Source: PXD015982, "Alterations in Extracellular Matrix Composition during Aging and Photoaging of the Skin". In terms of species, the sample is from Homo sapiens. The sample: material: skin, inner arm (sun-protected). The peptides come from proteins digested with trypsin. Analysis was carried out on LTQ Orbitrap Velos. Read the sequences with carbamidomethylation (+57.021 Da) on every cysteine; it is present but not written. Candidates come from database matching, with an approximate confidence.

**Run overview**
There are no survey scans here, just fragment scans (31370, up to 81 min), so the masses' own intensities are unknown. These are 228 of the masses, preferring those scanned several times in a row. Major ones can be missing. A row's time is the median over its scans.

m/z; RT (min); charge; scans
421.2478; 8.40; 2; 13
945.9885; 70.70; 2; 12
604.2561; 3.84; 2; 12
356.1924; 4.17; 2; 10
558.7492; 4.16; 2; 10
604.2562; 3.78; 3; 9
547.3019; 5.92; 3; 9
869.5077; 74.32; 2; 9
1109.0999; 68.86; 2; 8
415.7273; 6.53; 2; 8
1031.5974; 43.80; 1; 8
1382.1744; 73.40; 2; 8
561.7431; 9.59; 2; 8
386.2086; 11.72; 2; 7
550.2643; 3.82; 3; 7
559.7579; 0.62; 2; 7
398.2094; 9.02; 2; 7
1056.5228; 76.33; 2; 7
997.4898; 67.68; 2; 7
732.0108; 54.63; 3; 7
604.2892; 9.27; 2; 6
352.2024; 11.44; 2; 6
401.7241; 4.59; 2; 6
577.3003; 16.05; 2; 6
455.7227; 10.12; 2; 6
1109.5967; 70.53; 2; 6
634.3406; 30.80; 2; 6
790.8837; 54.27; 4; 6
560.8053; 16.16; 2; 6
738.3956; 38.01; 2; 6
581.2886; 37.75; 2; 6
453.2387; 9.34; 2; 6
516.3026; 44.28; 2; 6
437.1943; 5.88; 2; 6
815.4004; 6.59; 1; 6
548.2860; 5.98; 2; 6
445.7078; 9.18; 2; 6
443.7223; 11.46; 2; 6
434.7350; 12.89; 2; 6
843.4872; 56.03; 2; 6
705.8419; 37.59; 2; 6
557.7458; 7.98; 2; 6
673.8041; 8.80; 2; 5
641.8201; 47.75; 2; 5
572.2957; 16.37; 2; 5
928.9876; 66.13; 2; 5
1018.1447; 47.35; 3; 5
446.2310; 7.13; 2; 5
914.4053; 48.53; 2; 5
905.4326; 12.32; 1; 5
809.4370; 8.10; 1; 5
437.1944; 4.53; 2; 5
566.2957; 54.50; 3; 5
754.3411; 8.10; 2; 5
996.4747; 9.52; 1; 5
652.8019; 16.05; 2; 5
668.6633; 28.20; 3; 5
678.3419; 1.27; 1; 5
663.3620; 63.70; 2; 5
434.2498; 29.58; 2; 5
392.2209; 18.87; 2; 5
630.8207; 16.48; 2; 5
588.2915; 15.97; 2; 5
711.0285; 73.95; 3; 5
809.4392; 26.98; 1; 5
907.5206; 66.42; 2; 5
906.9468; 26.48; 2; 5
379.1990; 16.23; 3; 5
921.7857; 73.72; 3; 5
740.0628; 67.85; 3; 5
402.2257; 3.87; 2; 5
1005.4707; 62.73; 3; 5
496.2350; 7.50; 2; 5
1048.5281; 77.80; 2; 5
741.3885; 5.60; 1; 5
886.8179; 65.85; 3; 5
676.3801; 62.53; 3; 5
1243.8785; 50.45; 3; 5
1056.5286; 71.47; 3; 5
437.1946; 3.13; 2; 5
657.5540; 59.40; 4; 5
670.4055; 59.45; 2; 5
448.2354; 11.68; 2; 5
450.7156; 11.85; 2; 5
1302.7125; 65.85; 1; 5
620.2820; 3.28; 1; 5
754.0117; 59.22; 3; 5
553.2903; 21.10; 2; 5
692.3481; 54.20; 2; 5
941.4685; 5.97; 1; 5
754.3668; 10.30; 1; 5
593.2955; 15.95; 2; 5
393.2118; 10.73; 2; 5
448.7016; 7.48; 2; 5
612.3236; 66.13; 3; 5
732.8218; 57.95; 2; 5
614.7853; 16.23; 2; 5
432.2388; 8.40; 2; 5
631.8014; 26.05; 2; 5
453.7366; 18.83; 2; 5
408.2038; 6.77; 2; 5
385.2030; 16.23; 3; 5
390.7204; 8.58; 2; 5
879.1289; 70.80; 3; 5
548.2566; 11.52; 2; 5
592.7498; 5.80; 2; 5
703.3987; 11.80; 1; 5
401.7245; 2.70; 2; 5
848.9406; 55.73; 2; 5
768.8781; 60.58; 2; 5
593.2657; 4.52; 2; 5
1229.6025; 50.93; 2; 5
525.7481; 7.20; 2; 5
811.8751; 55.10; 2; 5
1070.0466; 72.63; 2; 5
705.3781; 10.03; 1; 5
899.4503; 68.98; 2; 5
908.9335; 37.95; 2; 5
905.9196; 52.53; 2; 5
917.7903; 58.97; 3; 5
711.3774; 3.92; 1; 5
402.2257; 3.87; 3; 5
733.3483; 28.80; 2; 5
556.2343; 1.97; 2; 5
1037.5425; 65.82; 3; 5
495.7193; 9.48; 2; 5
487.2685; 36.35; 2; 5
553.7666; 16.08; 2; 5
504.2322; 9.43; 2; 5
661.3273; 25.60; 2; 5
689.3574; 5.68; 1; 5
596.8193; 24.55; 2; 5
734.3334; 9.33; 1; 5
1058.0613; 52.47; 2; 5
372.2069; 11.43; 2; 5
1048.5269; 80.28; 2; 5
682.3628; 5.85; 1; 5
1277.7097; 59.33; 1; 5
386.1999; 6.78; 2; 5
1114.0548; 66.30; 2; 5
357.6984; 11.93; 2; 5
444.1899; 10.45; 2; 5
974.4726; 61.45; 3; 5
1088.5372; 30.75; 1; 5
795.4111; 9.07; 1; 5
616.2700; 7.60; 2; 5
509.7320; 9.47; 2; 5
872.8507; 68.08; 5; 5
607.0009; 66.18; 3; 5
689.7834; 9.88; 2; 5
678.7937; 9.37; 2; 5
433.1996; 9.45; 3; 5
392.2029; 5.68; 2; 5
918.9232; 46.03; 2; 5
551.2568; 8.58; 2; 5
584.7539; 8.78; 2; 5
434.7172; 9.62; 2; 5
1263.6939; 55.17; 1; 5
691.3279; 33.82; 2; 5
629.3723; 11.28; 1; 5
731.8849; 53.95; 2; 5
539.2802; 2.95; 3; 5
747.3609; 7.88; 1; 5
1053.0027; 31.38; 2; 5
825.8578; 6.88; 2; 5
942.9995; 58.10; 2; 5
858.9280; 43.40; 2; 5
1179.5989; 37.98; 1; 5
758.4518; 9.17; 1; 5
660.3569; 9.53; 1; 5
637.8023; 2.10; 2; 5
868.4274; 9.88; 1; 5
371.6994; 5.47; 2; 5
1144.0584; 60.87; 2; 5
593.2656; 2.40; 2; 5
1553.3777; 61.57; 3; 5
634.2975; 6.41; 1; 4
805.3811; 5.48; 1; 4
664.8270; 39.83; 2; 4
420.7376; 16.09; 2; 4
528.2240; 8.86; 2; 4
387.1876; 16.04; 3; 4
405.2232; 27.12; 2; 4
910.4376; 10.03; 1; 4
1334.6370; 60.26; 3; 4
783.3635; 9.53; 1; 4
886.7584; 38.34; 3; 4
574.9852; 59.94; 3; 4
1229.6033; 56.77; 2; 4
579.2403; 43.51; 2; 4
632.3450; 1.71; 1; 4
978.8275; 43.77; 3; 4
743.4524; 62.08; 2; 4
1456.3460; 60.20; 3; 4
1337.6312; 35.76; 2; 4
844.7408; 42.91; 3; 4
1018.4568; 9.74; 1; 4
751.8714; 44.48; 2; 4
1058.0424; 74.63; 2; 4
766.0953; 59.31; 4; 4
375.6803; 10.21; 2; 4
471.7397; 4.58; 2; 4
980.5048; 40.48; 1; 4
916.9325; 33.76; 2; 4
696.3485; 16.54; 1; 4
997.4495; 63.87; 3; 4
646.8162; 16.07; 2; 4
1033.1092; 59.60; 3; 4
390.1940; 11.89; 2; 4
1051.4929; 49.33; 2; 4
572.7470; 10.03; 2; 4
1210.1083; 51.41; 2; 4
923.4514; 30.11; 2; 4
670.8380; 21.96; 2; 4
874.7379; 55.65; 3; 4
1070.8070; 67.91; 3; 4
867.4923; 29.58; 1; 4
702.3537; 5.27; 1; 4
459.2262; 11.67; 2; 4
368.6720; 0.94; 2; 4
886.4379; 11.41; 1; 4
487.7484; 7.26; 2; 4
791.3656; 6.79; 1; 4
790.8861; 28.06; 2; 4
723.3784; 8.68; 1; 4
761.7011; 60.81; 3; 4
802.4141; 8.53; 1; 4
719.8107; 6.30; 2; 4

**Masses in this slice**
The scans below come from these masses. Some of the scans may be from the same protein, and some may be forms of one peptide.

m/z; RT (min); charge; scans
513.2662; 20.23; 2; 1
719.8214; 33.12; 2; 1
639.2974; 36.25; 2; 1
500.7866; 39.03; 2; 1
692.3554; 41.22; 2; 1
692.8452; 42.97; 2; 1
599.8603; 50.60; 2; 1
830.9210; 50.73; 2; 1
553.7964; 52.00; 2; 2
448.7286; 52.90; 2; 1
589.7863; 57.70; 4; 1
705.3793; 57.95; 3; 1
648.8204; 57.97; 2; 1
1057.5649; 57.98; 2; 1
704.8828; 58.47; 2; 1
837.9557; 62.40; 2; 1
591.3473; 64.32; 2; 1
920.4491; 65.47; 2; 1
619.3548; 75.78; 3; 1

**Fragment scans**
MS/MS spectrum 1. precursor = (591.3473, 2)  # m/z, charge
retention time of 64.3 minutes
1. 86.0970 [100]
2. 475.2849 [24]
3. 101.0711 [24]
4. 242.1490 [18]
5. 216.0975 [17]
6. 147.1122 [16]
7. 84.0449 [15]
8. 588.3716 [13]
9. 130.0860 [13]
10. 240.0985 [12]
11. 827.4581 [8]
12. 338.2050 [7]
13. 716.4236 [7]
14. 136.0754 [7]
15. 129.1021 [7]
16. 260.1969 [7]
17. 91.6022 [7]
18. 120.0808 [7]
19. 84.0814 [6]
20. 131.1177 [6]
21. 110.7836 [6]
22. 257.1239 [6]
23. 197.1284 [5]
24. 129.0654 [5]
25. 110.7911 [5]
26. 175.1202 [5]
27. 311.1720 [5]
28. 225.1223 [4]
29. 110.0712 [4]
Sequence: [-17.0265]-QLLQQLSQIK, probability 99%
Protein: Collagen alpha-5(VI) chain (COL6A5, A8TX70)
Identified fragments: [(86.0970, "imm(L/I)"), (475.2849, "y4"), (101.0711, "imm(Q)"), (242.1490, "LQ internal"), (216.0975, "SQ internal"), (147.1122, "y1"), (84.0449, "a1"), (588.3716, "y5"), (130.0860, "y1-NH3"), (827.4581, "y7-NH3"), (338.2050, "b3"), (716.4236, "y6"), (129.1021, "y1-H2O"), (260.1969, "y2"), (84.0814, "imm(K-NH3)"), (257.1239, "QQ internal"), (197.1284, "a2"), (225.1223, "b2")]

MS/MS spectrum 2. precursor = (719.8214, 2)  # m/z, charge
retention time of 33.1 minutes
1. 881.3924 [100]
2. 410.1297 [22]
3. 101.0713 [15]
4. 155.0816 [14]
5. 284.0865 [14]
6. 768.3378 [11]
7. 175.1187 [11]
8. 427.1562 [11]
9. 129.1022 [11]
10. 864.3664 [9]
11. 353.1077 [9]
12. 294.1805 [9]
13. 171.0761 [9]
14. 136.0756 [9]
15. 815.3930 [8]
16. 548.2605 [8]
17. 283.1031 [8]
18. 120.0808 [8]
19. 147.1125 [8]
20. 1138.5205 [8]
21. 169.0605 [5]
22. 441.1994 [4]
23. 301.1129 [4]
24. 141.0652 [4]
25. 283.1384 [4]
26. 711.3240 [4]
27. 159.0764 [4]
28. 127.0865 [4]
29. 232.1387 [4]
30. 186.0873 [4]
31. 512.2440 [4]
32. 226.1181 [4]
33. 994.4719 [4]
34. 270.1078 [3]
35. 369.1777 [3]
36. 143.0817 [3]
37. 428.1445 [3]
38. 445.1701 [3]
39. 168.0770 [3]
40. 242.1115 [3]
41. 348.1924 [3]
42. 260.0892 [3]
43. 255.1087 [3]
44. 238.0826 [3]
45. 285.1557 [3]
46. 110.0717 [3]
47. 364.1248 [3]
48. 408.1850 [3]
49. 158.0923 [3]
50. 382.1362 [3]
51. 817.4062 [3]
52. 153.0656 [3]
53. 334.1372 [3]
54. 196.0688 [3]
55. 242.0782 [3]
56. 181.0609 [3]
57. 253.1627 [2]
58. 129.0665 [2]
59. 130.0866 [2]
Sequence: QGDSGIP[+15.9949]GYGQMGR, probability 98%
Protein: Collagen alpha-5(VI) chain (COL6A5, A8TX70)
Identified fragments: [(881.3924, "y8"), (101.0713, "a1"), (284.0865, "b3-NH3"), (768.3378, "y7"), (175.1187, "y1"), (427.1562, "b5-H2O"), (864.3664, "y8-NH3"), (171.0761, "P[+15.9949]G internal"), (136.0756, "imm(Y)"), (548.2605, "y5"), (283.1031, "b3-H2O"), (1138.5205, "y11"), (169.0605, "b2-NH3"), (441.1994, "y8++"), (301.1129, "b3"), (711.3240, "y6"), (232.1387, "y2"), (186.0873, "b2"), (994.4719, "y9"), (143.0817, "P[+15.9949]G-CO internal"), (428.1445, "b5-NH3"), (445.1701, "b5"), (168.0770, "b2-H2O"), (260.0892, "GDS internal"), (158.0923, "a2"), (334.1372, "P[+15.9949]GY internal"), (242.0782, "GDS-H2O internal")]

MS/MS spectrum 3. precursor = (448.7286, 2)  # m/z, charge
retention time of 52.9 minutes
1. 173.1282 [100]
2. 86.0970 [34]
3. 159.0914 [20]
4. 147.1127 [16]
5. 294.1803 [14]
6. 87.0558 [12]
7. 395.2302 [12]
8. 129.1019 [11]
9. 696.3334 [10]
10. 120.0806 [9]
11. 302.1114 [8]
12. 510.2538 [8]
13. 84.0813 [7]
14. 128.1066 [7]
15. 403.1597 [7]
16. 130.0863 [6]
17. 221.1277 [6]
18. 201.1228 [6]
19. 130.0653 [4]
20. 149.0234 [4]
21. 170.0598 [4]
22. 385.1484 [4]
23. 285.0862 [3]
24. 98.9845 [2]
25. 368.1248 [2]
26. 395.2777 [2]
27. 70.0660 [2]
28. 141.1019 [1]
Sequence: SLWDTFK, probability 99%
Protein: Collagen alpha-5(VI) chain (COL6A5, A8TX70)
Identified fragments: [(173.1282, "a2"), (86.0970, "imm(L/I)"), (159.0914, "imm(W)"), (147.1127, "y1"), (294.1803, "y2"), (395.2302, "y3"), (129.1019, "y1-H2O"), (696.3334, "y5"), (120.0806, "imm(F)"), (302.1114, "WD internal"), (510.2538, "y4"), (84.0813, "imm(K-NH3)"), (403.1597, "WDT internal"), (130.0863, "y1-NH3"), (201.1228, "b2"), (385.1484, "WDT-H2O internal")]

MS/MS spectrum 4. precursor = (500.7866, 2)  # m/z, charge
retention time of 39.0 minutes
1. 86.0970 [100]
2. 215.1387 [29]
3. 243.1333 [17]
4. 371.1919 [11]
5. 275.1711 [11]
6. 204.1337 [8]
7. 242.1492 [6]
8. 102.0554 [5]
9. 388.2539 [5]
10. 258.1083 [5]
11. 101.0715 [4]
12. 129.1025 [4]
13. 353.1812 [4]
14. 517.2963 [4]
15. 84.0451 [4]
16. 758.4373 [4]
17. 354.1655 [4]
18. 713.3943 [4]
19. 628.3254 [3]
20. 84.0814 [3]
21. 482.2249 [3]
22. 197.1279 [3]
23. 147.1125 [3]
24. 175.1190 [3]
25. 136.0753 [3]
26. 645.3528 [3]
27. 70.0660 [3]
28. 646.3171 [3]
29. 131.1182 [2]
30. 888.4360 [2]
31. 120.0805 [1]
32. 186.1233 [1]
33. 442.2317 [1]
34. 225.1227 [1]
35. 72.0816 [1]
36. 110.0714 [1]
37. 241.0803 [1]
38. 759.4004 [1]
Sequence: IELQEIAGK, probability 99%
Protein: Collagen alpha-5(VI) chain (COL6A5, A8TX70)
Identified fragments: [(86.0970, "imm(L/I)"), (215.1387, "a2"), (243.1333, "b2"), (371.1919, "ELQ internal"), (275.1711, "y3"), (204.1337, "y2"), (242.1492, "LQ internal"), (102.0554, "imm(E)"), (388.2539, "y4"), (258.1083, "QE internal"), (101.0715, "imm(Q)"), (129.1025, "y1-H2O"), (353.1812, "ELQ-H2O internal"), (517.2963, "y5"), (84.0451, "imm(E-H2O)"), (758.4373, "y7"), (628.3254, "y6-NH3"), (84.0814, "imm(K-NH3)"), (147.1125, "y1"), (645.3528, "y6"), (186.1233, "y2-H2O"), (442.2317, "QEIA internal"), (225.1227, "b2-H2O")]

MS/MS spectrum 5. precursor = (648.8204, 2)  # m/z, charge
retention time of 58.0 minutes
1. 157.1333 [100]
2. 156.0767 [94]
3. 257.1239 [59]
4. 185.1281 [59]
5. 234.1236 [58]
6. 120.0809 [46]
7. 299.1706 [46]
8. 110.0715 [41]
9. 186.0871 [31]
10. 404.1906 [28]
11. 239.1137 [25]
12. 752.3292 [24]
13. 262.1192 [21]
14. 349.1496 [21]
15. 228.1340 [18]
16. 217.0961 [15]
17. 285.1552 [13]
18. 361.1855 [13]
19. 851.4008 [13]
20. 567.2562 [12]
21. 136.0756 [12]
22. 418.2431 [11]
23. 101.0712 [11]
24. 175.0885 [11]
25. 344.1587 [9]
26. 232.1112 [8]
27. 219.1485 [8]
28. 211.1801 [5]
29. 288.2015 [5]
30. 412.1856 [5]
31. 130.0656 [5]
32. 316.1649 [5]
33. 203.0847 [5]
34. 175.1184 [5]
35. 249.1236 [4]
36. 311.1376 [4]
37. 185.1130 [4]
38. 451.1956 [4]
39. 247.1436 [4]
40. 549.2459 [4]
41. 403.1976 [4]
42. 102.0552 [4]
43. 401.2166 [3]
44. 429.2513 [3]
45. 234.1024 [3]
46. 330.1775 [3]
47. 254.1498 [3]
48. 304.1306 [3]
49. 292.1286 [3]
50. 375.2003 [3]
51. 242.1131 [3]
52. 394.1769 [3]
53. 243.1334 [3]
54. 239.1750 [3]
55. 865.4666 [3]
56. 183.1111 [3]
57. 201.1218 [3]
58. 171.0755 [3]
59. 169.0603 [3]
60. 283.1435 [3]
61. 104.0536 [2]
Sequence: ALNFVGQYFTH, probability 99%
Protein: Collagen alpha-5(VI) chain (COL6A5, A8TX70)
Identified fragments: [(157.1333, "a2"), (156.0767, "y1"), (257.1239, "y2"), (185.1281, "b2"), (234.1236, "NF-CO internal"), (120.0809, "imm(F)"), (299.1706, "b3"), (110.0715, "imm(H)"), (186.0871, "GQ internal"), (404.1906, "y3"), (239.1137, "y2-H2O"), (752.3292, "y6"), (262.1192, "NF internal"), (349.1496, "GQY internal"), (228.1340, "LN internal"), (285.1552, "VGQ internal"), (361.1855, "NFV internal"), (851.4008, "y7"), (567.2562, "y4"), (136.0756, "imm(Y)"), (101.0712, "imm(Q)"), (219.1485, "FV-CO internal"), (412.1856, "YFT internal"), (249.1236, "FT internal"), (311.1376, "YF internal"), (247.1436, "FV internal"), (549.2459, "y4-H2O"), (292.1286, "QY internal"), (375.2003, "LNF internal"), (394.1769, "YFT-H2O internal"), (283.1435, "YF-CO internal")]

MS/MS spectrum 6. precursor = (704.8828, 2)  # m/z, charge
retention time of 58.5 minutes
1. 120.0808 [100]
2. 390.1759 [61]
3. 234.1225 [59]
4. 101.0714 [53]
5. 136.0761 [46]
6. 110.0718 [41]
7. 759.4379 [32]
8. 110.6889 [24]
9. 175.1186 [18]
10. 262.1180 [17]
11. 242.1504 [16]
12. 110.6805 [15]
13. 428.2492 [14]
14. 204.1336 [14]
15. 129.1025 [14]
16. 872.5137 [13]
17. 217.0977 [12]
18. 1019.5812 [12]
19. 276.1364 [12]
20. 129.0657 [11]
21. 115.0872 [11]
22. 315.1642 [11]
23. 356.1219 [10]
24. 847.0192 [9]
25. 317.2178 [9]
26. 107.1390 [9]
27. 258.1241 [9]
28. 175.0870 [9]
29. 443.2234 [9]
Sequence: NFQFIGGSLQIGK, probability 99%
Protein: Collagen alpha-5(VI) chain (COL6A5, A8TX70)
Identified fragments: [(120.0808, "imm(F)"), (390.1759, "b3"), (234.1225, "a2"), (101.0714, "imm(Q)"), (759.4379, "y8"), (262.1180, "b2"), (242.1504, "LQ internal"), (428.2492, "y4-NH3"), (204.1336, "y2"), (129.1025, "y1-H2O"), (872.5137, "y9"), (1019.5812, "y10"), (315.1642, "IGGS internal"), (317.2178, "y3")]

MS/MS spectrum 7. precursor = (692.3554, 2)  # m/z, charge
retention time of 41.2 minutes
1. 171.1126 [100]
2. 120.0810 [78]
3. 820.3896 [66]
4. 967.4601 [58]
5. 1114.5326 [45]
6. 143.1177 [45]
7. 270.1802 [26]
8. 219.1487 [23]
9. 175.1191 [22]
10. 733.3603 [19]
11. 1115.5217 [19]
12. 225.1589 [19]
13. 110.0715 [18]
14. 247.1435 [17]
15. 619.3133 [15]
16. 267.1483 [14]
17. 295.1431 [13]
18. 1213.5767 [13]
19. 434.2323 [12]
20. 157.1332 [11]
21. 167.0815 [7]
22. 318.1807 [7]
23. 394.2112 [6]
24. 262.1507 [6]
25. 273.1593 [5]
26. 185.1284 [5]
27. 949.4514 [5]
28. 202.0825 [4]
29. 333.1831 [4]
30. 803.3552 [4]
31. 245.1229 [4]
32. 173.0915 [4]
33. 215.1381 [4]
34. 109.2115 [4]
Sequence: VAVFFSNGQTASR, probability 99%
Protein: Collagen alpha-5(VI) chain (COL6A5, A8TX70)
Identified fragments: [(171.1126, "b2"), (120.0810, "imm(F)"), (820.3896, "y8"), (967.4601, "y9"), (1114.5326, "y10"), (143.1177, "a2"), (270.1802, "b3"), (219.1487, "VF-CO internal"), (175.1191, "y1"), (733.3603, "y7"), (247.1435, "VF internal"), (619.3133, "y6"), (267.1483, "FF-CO internal"), (295.1431, "FF internal"), (1213.5767, "y11"), (434.2323, "y4"), (318.1807, "AVF internal"), (394.2112, "VFF internal"), (262.1507, "y2"), (949.4514, "y9-H2O"), (202.0825, "SN internal"), (333.1831, "y3"), (803.3552, "y8-NH3"), (245.1229, "y2-NH3"), (173.0915, "TA internal")]

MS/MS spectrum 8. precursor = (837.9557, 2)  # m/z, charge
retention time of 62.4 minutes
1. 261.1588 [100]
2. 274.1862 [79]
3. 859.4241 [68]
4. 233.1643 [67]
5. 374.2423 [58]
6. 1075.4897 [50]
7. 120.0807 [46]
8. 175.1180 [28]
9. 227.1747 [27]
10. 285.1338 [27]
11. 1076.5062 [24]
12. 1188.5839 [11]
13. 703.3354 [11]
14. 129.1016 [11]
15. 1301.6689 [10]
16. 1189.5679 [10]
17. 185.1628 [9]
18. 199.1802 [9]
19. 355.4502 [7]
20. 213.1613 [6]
Sequence: FLILITDGVAQDDVR, probability 99%
Protein: Collagen alpha-5(VI) chain (COL6A5, A8TX70)
Identified fragments: [(261.1588, "b2"), (274.1862, "y2"), (859.4241, "y8"), (233.1643, "a2"), (374.2423, "b3"), (1075.4897, "y10"), (120.0807, "imm(F)"), (175.1180, "y1"), (227.1747, "LI internal"), (1188.5839, "y11"), (703.3354, "y6"), (1301.6689, "y12"), (199.1802, "LI-CO internal")]

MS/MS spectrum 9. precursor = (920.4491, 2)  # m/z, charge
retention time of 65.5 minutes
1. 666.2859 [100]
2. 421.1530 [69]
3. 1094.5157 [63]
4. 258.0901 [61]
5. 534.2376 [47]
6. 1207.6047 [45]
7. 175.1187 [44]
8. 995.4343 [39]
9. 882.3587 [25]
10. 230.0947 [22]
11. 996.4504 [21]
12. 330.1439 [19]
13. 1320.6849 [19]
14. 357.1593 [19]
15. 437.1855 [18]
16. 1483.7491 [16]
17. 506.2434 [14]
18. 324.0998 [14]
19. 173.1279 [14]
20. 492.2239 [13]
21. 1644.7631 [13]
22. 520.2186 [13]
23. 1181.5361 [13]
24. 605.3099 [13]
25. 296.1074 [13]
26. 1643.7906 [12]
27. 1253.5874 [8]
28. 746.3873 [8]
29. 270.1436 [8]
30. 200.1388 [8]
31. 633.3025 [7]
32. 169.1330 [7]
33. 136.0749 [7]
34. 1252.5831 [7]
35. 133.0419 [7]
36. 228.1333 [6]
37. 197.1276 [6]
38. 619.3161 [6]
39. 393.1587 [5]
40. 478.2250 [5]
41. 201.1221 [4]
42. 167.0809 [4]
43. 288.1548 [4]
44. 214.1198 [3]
Sequence: VPCYLIVLTDGMSTDR, probability 99%
Protein: Collagen alpha-5(VI) chain (COL6A5, A8TX70)
Identified fragments: [(666.2859, "y6"), (421.1530, "PCY internal"), (1094.5157, "y10"), (258.0901, "PC internal"), (534.2376, "PCYL internal"), (1207.6047, "y11"), (175.1187, "y1"), (995.4343, "y9"), (882.3587, "y8"), (230.0947, "PC-CO internal"), (1320.6849, "y12"), (357.1593, "b3"), (437.1855, "CYL internal"), (1483.7491, "y13"), (324.0998, "CY internal"), (492.2239, "a4"), (520.2186, "b4"), (605.3099, "a5"), (296.1074, "CY-CO internal"), (1643.7906, "y14"), (746.3873, "b6"), (633.3025, "b5"), (169.1330, "a2"), (136.0749, "imm(Y)"), (133.0419, "imm(C(cam))"), (197.1276, "b2"), (478.2250, "y4")]

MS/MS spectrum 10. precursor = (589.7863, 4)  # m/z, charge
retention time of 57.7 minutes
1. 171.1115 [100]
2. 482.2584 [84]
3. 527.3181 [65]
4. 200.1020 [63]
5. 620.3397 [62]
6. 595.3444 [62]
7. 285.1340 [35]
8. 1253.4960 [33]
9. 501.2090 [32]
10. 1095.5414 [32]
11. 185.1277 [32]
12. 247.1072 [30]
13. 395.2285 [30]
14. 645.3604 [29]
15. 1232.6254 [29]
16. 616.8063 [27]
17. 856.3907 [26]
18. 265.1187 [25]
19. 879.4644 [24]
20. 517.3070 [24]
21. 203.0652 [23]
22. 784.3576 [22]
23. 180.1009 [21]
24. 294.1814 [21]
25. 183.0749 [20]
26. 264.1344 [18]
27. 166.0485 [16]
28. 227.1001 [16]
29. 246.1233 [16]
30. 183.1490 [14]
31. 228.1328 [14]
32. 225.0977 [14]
Sequence: VALAQYSDEFHSEFHLSTFK, probability 90%
Protein: Collagen alpha-5(VI) chain (COL6A5, A8TX70)
Identified fragments: [(171.1115, "b2"), (482.2584, "y4"), (595.3444, "y5"), (501.2090, "EFHS internal"), (1095.5414, "y9"), (395.2285, "y3"), (1232.6254, "y10"), (616.8063, "y10++"), (879.4644, "y7"), (294.1814, "y2")]

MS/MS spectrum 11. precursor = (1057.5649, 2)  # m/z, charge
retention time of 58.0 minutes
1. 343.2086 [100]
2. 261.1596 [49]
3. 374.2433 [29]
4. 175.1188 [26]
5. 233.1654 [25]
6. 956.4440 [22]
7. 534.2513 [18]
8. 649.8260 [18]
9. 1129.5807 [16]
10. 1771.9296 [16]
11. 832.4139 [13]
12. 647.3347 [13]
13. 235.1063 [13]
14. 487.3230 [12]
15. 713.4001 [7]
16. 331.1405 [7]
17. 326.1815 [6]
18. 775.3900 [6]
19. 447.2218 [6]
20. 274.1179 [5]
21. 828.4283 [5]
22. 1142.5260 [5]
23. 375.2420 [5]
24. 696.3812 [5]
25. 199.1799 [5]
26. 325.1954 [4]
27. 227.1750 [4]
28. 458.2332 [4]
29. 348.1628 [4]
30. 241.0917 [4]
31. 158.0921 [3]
Relative to scan 8, the neutral mass is about 439.22 Da heavier. The peaks in common include that scan's b2, b3 and y1. Shifted by that mass: scan 8's y2 to 713.4001 (y6 here).
Sequence: FLILITDGVAQDDVRDPAR, probability 99%
Protein: Collagen alpha-5(VI) chain (COL6A5, A8TX70)
Identified fragments: [(343.2086, "y3"), (261.1596, "b2"), (374.2433, "b3"), (175.1188, "y1"), (233.1654, "a2"), (649.8260, "y12++"), (1771.9296, "b16"), (487.3230, "b4"), (713.4001, "y6"), (326.1815, "y3-NH3"), (828.4283, "y7"), (696.3812, "y6-NH3"), (199.1799, "LI-CO internal"), (325.1954, "y3-H2O"), (227.1750, "LI internal"), (458.2332, "y4"), (158.0921, "y1-NH3")]

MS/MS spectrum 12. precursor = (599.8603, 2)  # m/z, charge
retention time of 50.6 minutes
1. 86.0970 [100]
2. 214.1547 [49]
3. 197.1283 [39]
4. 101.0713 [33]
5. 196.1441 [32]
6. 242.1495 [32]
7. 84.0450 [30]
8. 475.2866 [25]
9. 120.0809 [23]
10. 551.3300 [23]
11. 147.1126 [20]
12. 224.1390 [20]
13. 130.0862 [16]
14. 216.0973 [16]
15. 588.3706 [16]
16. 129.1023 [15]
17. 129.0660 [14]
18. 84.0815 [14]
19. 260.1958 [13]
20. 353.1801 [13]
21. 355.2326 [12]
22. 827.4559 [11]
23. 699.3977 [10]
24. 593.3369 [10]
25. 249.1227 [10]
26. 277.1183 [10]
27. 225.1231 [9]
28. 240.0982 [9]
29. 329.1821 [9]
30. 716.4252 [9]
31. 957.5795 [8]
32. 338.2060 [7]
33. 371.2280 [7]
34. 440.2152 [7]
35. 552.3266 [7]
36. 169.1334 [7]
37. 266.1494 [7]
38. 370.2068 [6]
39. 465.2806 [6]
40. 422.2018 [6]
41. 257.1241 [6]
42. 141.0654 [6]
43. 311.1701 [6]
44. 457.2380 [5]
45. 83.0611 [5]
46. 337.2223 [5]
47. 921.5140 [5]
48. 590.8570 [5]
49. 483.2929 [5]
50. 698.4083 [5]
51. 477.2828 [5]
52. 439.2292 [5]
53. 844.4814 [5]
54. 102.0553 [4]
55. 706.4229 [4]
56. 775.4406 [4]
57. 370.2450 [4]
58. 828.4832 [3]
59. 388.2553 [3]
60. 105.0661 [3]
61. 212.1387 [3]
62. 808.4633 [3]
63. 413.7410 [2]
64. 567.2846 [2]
Compared with scan 1, the neutral mass is about 17.03 Da heavier. Shared peaks include scan 1's y1, y2, y4, y5 and y6. Moved by the same mass: that scan's b2 to 242.1495, b3 to 355.2326.
Sequence: QLLQQLSQIK, probability 99%
Protein: Collagen alpha-5(VI) chain (COL6A5, A8TX70)
Identified fragments: [(86.0970, "imm(L/I)"), (214.1547, "a2"), (101.0713, "a1"), (242.1495, "b2"), (84.0450, "imm(Q-NH3)"), (475.2866, "y4"), (147.1126, "y1"), (224.1390, "b2-H2O"), (130.0862, "y1-NH3"), (216.0973, "SQ internal"), (588.3706, "y5"), (129.1023, "y1-H2O"), (84.0815, "imm(K-NH3)"), (260.1958, "y2"), (355.2326, "b3"), (827.4559, "y7-NH3"), (699.3977, "y6-NH3"), (593.3369, "b5-H2O"), (225.1231, "b2-NH3"), (329.1821, "QLS internal"), (716.4252, "y6"), (957.5795, "y8"), (338.2060, "b3-NH3"), (371.2280, "y3-NH3"), (370.2068, "LQQ internal"), (465.2806, "b4-H2O"), (257.1241, "QQ internal"), (311.1701, "QLS-H2O internal"), (457.2380, "QQLS internal"), (337.2223, "b3-H2O"), (921.5140, "b8-H2O"), (590.8570, "precursor-H2O++"), (483.2929, "b4"), (844.4814, "y7"), (706.4229, "b6-H2O"), (370.2450, "y3-H2O"), (388.2553, "y3"), (413.7410, "y7-H2O++")]

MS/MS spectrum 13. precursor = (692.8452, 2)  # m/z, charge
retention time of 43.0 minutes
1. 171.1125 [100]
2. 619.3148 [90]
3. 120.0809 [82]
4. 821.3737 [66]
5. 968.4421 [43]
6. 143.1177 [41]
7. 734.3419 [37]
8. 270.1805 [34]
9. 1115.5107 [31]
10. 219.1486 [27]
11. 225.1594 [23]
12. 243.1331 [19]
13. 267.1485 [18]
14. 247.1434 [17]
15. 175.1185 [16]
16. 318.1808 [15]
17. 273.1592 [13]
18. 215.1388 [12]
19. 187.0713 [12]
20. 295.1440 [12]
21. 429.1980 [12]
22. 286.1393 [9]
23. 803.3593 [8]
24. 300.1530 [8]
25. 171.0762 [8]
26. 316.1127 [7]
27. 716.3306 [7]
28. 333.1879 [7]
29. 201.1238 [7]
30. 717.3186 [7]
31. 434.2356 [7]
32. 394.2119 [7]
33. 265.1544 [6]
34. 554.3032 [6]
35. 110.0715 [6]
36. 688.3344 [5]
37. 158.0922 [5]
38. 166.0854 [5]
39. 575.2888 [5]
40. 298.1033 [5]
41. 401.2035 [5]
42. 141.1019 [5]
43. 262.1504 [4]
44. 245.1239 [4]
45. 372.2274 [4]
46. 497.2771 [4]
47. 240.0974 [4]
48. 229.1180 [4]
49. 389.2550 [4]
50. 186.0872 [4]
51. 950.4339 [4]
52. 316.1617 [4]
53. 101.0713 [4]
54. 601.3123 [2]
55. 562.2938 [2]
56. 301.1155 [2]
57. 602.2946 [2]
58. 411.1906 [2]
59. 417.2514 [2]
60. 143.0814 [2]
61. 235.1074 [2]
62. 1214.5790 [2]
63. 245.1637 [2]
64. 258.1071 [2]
Against scan 7, this peptide measures about 0.98 Da heavier. Shared peaks include that scan's b2, b3, y1, y2, y3, y4 and y6. Moved by the same mass: that scan's y7 to 734.3419, y8 to 821.3737, y9 to 968.4421, y10 to 1115.5107, y11 to 1214.5790.
Sequence: VAVFFSN[+0.9840]GQTASR, probability 99%
Protein: Collagen alpha-5(VI) chain (COL6A5, A8TX70)
Identified fragments: [(171.1125, "b2"), (619.3148, "y6"), (120.0809, "imm(F)"), (821.3737, "y8"), (968.4421, "y9"), (143.1177, "a2"), (734.3419, "y7"), (270.1805, "b3"), (1115.5107, "y10"), (219.1486, "VF-CO internal"), (267.1485, "FF-CO internal"), (247.1434, "VF internal"), (175.1185, "y1"), (318.1808, "AVF internal"), (295.1440, "FF internal"), (803.3593, "y8-H2O"), (716.3306, "y7-H2O"), (333.1879, "y3"), (717.3186, "y7-NH3"), (434.2356, "y4"), (394.2119, "VFF internal"), (158.0922, "y1-NH3"), (262.1504, "y2"), (245.1239, "y2-NH3"), (389.2550, "a4"), (186.0872, "GQ internal"), (950.4339, "y9-H2O"), (316.1617, "y3-NH3"), (101.0713, "imm(Q)"), (562.2938, "y5"), (301.1155, "N[+0.9840]GQ internal"), (602.2946, "y6-NH3"), (411.1906, "y8++"), (417.2514, "b4"), (235.1074, "FS internal"), (1214.5790, "y11")]

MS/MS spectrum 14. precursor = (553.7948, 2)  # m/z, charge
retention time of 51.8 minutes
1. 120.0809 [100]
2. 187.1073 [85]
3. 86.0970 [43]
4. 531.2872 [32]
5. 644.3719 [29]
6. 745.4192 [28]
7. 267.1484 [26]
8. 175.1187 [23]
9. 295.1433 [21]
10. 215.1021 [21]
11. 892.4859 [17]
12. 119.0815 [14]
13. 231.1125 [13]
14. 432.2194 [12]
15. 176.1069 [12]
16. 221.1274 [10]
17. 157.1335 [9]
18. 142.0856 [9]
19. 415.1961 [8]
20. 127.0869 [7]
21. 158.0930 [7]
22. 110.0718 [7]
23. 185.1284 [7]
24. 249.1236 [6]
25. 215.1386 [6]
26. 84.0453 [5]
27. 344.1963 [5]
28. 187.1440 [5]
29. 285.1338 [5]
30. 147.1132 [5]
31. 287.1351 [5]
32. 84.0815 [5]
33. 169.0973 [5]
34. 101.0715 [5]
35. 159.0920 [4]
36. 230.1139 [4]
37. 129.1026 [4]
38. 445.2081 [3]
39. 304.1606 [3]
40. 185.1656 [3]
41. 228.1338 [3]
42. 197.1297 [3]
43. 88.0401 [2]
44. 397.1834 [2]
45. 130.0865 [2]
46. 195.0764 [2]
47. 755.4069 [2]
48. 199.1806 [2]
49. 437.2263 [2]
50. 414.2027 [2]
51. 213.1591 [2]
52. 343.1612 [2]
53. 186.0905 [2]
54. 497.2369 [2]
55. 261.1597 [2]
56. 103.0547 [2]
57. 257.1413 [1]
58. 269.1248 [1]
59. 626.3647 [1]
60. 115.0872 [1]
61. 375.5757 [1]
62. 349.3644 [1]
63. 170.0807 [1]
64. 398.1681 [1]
Sequence: DVFTLVQER, probability 99%
Protein: Collagen alpha-5(VI) chain (COL6A5, A8TX70)
Identified fragments: [(120.0809, "imm(F)"), (187.1073, "a2"), (86.0970, "imm(L/I)"), (531.2872, "y4"), (644.3719, "y5"), (745.4192, "y6"), (175.1187, "y1"), (215.1021, "b2"), (892.4859, "y7"), (231.1125, "FT-H2O internal"), (432.2194, "y3"), (221.1274, "FT-CO internal"), (415.1961, "y3-NH3"), (158.0930, "y1-NH3"), (249.1236, "FT internal"), (215.1386, "TL internal"), (84.0453, "imm(E-H2O)"), (187.1440, "TL-CO internal"), (287.1351, "y2-NH3"), (101.0715, "imm(Q)"), (445.2081, "b4-H2O"), (304.1606, "y2"), (185.1656, "LV-CO internal"), (228.1338, "VQ internal"), (197.1297, "TL-H2O internal"), (88.0401, "a1"), (213.1591, "LV internal"), (257.1413, "y4-H2O++"), (626.3647, "y5-H2O")]

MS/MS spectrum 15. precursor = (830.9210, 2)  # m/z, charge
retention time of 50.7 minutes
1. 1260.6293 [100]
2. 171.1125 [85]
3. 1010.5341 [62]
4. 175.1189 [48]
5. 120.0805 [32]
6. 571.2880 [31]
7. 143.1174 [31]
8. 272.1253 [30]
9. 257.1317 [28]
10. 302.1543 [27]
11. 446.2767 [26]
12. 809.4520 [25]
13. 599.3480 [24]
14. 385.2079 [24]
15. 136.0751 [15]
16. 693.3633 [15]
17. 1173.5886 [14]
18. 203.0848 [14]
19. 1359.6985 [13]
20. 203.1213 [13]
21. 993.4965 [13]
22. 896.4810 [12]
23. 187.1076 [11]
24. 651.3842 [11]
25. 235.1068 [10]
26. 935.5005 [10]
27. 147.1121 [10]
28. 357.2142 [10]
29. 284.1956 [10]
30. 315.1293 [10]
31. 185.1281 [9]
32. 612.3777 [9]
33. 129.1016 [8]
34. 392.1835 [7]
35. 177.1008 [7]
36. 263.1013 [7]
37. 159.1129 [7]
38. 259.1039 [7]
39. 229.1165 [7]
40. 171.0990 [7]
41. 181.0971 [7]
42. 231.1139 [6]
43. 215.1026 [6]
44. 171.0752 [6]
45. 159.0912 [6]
Sequence: VAMVSYNSGTSYLIR, probability 99%
Protein: Collagen alpha-5(VI) chain (COL6A5, A8TX70)
Identified fragments: [(1260.6293, "y11"), (171.1125, "b2"), (1010.5341, "y9"), (175.1189, "y1"), (143.1174, "a2"), (302.1543, "b3"), (809.4520, "y7"), (136.0751, "imm(Y)"), (1173.5886, "y10"), (203.0848, "AM internal"), (1359.6985, "y12"), (993.4965, "y9-NH3"), (896.4810, "y8"), (187.1076, "VS internal"), (651.3842, "y5"), (159.1129, "VS-CO internal"), (259.1039, "NSG internal")]

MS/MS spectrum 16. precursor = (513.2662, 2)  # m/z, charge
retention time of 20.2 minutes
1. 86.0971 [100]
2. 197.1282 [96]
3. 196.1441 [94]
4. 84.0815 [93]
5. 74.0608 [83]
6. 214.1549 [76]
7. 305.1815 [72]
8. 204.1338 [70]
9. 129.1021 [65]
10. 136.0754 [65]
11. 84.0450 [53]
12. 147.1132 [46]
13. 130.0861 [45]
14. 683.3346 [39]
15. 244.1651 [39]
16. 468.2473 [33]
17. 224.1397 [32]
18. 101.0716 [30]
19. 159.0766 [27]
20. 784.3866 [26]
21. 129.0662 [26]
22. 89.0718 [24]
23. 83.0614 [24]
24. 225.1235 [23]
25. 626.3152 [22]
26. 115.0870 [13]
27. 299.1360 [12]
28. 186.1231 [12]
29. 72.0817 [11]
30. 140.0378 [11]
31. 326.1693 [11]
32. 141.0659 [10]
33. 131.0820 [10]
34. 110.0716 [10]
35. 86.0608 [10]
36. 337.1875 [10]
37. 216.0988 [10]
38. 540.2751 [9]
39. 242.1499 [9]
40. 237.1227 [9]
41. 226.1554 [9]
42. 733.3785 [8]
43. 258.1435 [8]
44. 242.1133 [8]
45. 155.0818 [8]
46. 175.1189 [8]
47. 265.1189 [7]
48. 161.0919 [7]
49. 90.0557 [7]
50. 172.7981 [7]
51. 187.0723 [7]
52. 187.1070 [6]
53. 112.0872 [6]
Sequence: QLTGGTYTGK, probability 99%
Protein: Collagen alpha-5(VI) chain (COL6A5, A8TX70)
Identified fragments: [(86.0971, "imm(L/I)"), (84.0815, "imm(K-NH3)"), (74.0608, "imm(T)"), (214.1549, "a2"), (305.1815, "y3"), (204.1338, "y2"), (129.1021, "y1-H2O"), (136.0754, "imm(Y)"), (84.0450, "imm(Q-NH3)"), (147.1132, "y1"), (130.0861, "y1-NH3"), (683.3346, "y7"), (468.2473, "y4"), (224.1397, "b2-H2O"), (101.0716, "a1"), (159.0766, "TG internal"), (784.3866, "y8"), (225.1235, "b2-NH3"), (626.3152, "y6"), (186.1231, "y2-H2O"), (326.1693, "b3-NH3"), (141.0659, "TG-H2O internal"), (131.0820, "TG-CO internal"), (216.0988, "TGG internal"), (540.2751, "b6-H2O"), (242.1499, "b2"), (237.1227, "TY-CO internal"), (265.1189, "TY internal"), (187.1070, "y2-NH3")]

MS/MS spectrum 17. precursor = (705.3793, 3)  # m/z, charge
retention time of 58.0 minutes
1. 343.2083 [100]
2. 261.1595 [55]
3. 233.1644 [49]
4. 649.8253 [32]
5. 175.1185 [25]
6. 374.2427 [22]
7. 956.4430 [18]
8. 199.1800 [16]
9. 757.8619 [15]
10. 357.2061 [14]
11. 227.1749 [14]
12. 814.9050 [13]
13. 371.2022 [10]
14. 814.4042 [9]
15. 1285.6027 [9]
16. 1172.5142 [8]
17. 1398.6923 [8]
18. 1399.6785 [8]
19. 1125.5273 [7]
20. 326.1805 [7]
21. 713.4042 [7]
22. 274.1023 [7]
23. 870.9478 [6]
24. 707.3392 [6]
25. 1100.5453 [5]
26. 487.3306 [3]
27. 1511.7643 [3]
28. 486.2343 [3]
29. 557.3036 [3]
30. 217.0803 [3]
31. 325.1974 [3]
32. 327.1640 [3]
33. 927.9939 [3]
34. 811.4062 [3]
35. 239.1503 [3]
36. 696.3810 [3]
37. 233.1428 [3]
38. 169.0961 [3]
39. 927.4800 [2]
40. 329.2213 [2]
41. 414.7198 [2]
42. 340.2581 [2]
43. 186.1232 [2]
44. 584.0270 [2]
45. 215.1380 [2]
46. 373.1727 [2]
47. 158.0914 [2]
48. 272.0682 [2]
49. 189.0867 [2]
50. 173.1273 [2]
The same neutral mass as scan 11, in a different charge state and at about the same time. Recurring here: that scan's b2, b3, b4, y1, y3, y6 and y12++.
Sequence: FLILITDGVAQDDVRDPAR, probability 98%
Protein: Collagen alpha-5(VI) chain (COL6A5, A8TX70)
Identified fragments: [(343.2083, "y3"), (261.1595, "b2"), (233.1644, "a2"), (649.8253, "y12++"), (175.1185, "y1"), (374.2427, "b3"), (199.1800, "LI-CO internal"), (757.8619, "y14++"), (357.2061, "y6++"), (227.1749, "LI internal"), (814.9050, "y15++ 13C"), (371.2022, "DVR internal"), (814.4042, "y15++"), (1125.5273, "y10-NH3"), (326.1805, "y3-NH3"), (713.4042, "y6"), (274.1023, "TDG internal"), (870.9478, "y16++"), (707.3392, "y13++"), (487.3306, "b4"), (217.0803, "TD internal"), (325.1974, "y3-H2O"), (811.4062, "y7-NH3"), (696.3810, "y6-NH3"), (169.0961, "PA internal"), (927.4800, "y17++"), (414.7198, "y7++"), (340.2581, "LIL internal"), (215.1380, "IT internal"), (373.1727, "TDGV internal"), (158.0914, "y1-NH3"), (189.0867, "TD-CO internal")]

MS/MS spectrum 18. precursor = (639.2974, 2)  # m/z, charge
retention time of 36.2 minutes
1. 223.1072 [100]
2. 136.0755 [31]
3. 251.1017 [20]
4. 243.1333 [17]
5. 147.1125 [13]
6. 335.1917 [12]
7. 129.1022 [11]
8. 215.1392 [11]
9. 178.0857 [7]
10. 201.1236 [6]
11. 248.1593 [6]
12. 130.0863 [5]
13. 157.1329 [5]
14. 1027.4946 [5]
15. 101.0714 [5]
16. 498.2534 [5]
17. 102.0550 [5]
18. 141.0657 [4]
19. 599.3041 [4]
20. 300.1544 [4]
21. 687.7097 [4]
Sequence: SYADLETYSTK, probability 99%
Protein: Collagen alpha-5(VI) chain (COL6A5, A8TX70)
Identified fragments: [(223.1072, "a2"), (136.0755, "imm(Y)"), (251.1017, "b2"), (243.1333, "LE internal"), (147.1125, "y1"), (335.1917, "y3"), (129.1022, "y1-H2O"), (215.1392, "LE-CO internal"), (248.1593, "y2"), (130.0863, "y1-NH3"), (1027.4946, "y9"), (498.2534, "y4"), (102.0550, "imm(E)"), (599.3041, "y5"), (300.1544, "y5++")]

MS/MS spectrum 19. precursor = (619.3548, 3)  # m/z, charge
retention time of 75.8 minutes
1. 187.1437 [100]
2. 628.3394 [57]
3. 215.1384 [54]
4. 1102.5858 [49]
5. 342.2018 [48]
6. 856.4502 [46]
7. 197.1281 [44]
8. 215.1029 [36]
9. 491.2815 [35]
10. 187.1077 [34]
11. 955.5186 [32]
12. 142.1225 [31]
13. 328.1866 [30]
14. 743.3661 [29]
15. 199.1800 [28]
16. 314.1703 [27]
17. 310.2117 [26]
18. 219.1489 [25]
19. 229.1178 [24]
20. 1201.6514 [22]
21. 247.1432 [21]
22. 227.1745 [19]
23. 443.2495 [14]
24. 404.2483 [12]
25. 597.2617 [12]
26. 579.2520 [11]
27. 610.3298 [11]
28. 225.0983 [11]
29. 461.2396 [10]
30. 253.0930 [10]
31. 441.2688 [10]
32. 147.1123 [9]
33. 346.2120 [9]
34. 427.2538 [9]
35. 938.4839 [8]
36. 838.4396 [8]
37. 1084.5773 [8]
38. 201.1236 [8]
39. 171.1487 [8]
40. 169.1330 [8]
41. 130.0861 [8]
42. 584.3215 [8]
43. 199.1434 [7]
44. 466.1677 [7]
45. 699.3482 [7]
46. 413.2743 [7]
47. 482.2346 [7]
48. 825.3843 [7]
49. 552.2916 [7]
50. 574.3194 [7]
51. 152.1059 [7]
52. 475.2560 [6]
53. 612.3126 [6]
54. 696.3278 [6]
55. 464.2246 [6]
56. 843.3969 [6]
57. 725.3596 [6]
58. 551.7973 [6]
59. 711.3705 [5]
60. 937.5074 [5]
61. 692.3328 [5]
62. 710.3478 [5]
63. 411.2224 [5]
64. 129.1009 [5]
Sequence: ITLLDVVFVLDHSGSIK, probability 99%
Protein: Collagen alpha-5(VI) chain (COL6A5, A8TX70)
Identified fragments: [(187.1437, "a2"), (628.3394, "y6"), (215.1384, "b2"), (1102.5858, "y10"), (342.2018, "LLD internal"), (856.4502, "y8"), (197.1281, "b2-H2O"), (215.1029, "DV internal"), (491.2815, "y5"), (187.1077, "DV-CO internal"), (955.5186, "y9"), (328.1866, "LDV internal"), (743.3661, "y7"), (199.1800, "LL-CO internal"), (314.1703, "DVV internal"), (310.2117, "b3-H2O"), (219.1489, "VF-CO internal"), (229.1178, "LD internal"), (1201.6514, "y11"), (247.1432, "VF internal"), (227.1745, "LL internal"), (443.2495, "TLLD internal"), (404.2483, "y4"), (610.3298, "y6-H2O"), (225.0983, "HS internal"), (461.2396, "DVVF internal"), (253.0930, "DH internal"), (441.2688, "LLDV internal"), (147.1123, "y1"), (346.2120, "VVF internal"), (427.2538, "LDVV internal"), (938.4839, "y9-NH3"), (838.4396, "y8-H2O"), (1084.5773, "y10-H2O"), (201.1236, "SI internal"), (171.1487, "VV-CO internal"), (130.0861, "y1-NH3"), (199.1434, "VV internal"), (475.2560, "FVLD internal"), (725.3596, "y7-H2O"), (551.7973, "y10++"), (937.5074, "y9-H2O"), (129.1009, "y1-H2O")]

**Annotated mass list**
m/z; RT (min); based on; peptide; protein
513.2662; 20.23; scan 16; QLTGGTYTGK; COL6A5
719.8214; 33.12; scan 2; QGDSGIP[+15.9949]GYGQMGR; COL6A5
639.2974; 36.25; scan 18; SYADLETYSTK; COL6A5
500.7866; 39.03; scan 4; IELQEIAGK; COL6A5
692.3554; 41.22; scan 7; VAVFFSNGQTASR; COL6A5
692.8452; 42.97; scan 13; VAVFFSN[+0.9840]GQTASR; COL6A5
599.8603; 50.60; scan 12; QLLQQLSQIK; COL6A5
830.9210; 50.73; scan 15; VAMVSYNSGTSYLIR; COL6A5
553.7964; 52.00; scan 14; DVFTLVQER; COL6A5
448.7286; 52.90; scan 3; SLWDTFK; COL6A5
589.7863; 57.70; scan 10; VALAQYSDEFHSEFHLSTFK; COL6A5
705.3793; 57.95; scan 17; FLILITDGVAQDDVRDPAR; COL6A5
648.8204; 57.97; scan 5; ALNFVGQYFTH; COL6A5
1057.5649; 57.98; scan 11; FLILITDGVAQDDVRDPAR; COL6A5
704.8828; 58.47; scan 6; NFQFIGGSLQIGK; COL6A5
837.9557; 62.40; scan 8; FLILITDGVAQDDVR; COL6A5
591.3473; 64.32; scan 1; [-17.0265]-QLLQQLSQIK; COL6A5
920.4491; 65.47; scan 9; VPCYLIVLTDGMSTDR; COL6A5
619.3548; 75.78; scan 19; ITLLDVVFVLDHSGSIK; COL6A5

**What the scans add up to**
- Scans 1, 2, 3, 4, 5, 6, 7, 8, 9, 10, 11, 12, 13, 14, 15, 16, 17, 18 and 19: 16 peptides of Collagen alpha-5(VI) chain (COL6A5, A8TX70). These scans cover residues 69-88, 100-112, 398-408, 514-523, 543-558, 584-592, 710-720, 731-749, 810-826, 982-990, 1289-1295, 1650-1663, 1801-1815, 1824-1833 and 1867-1879 of its 2615 residues.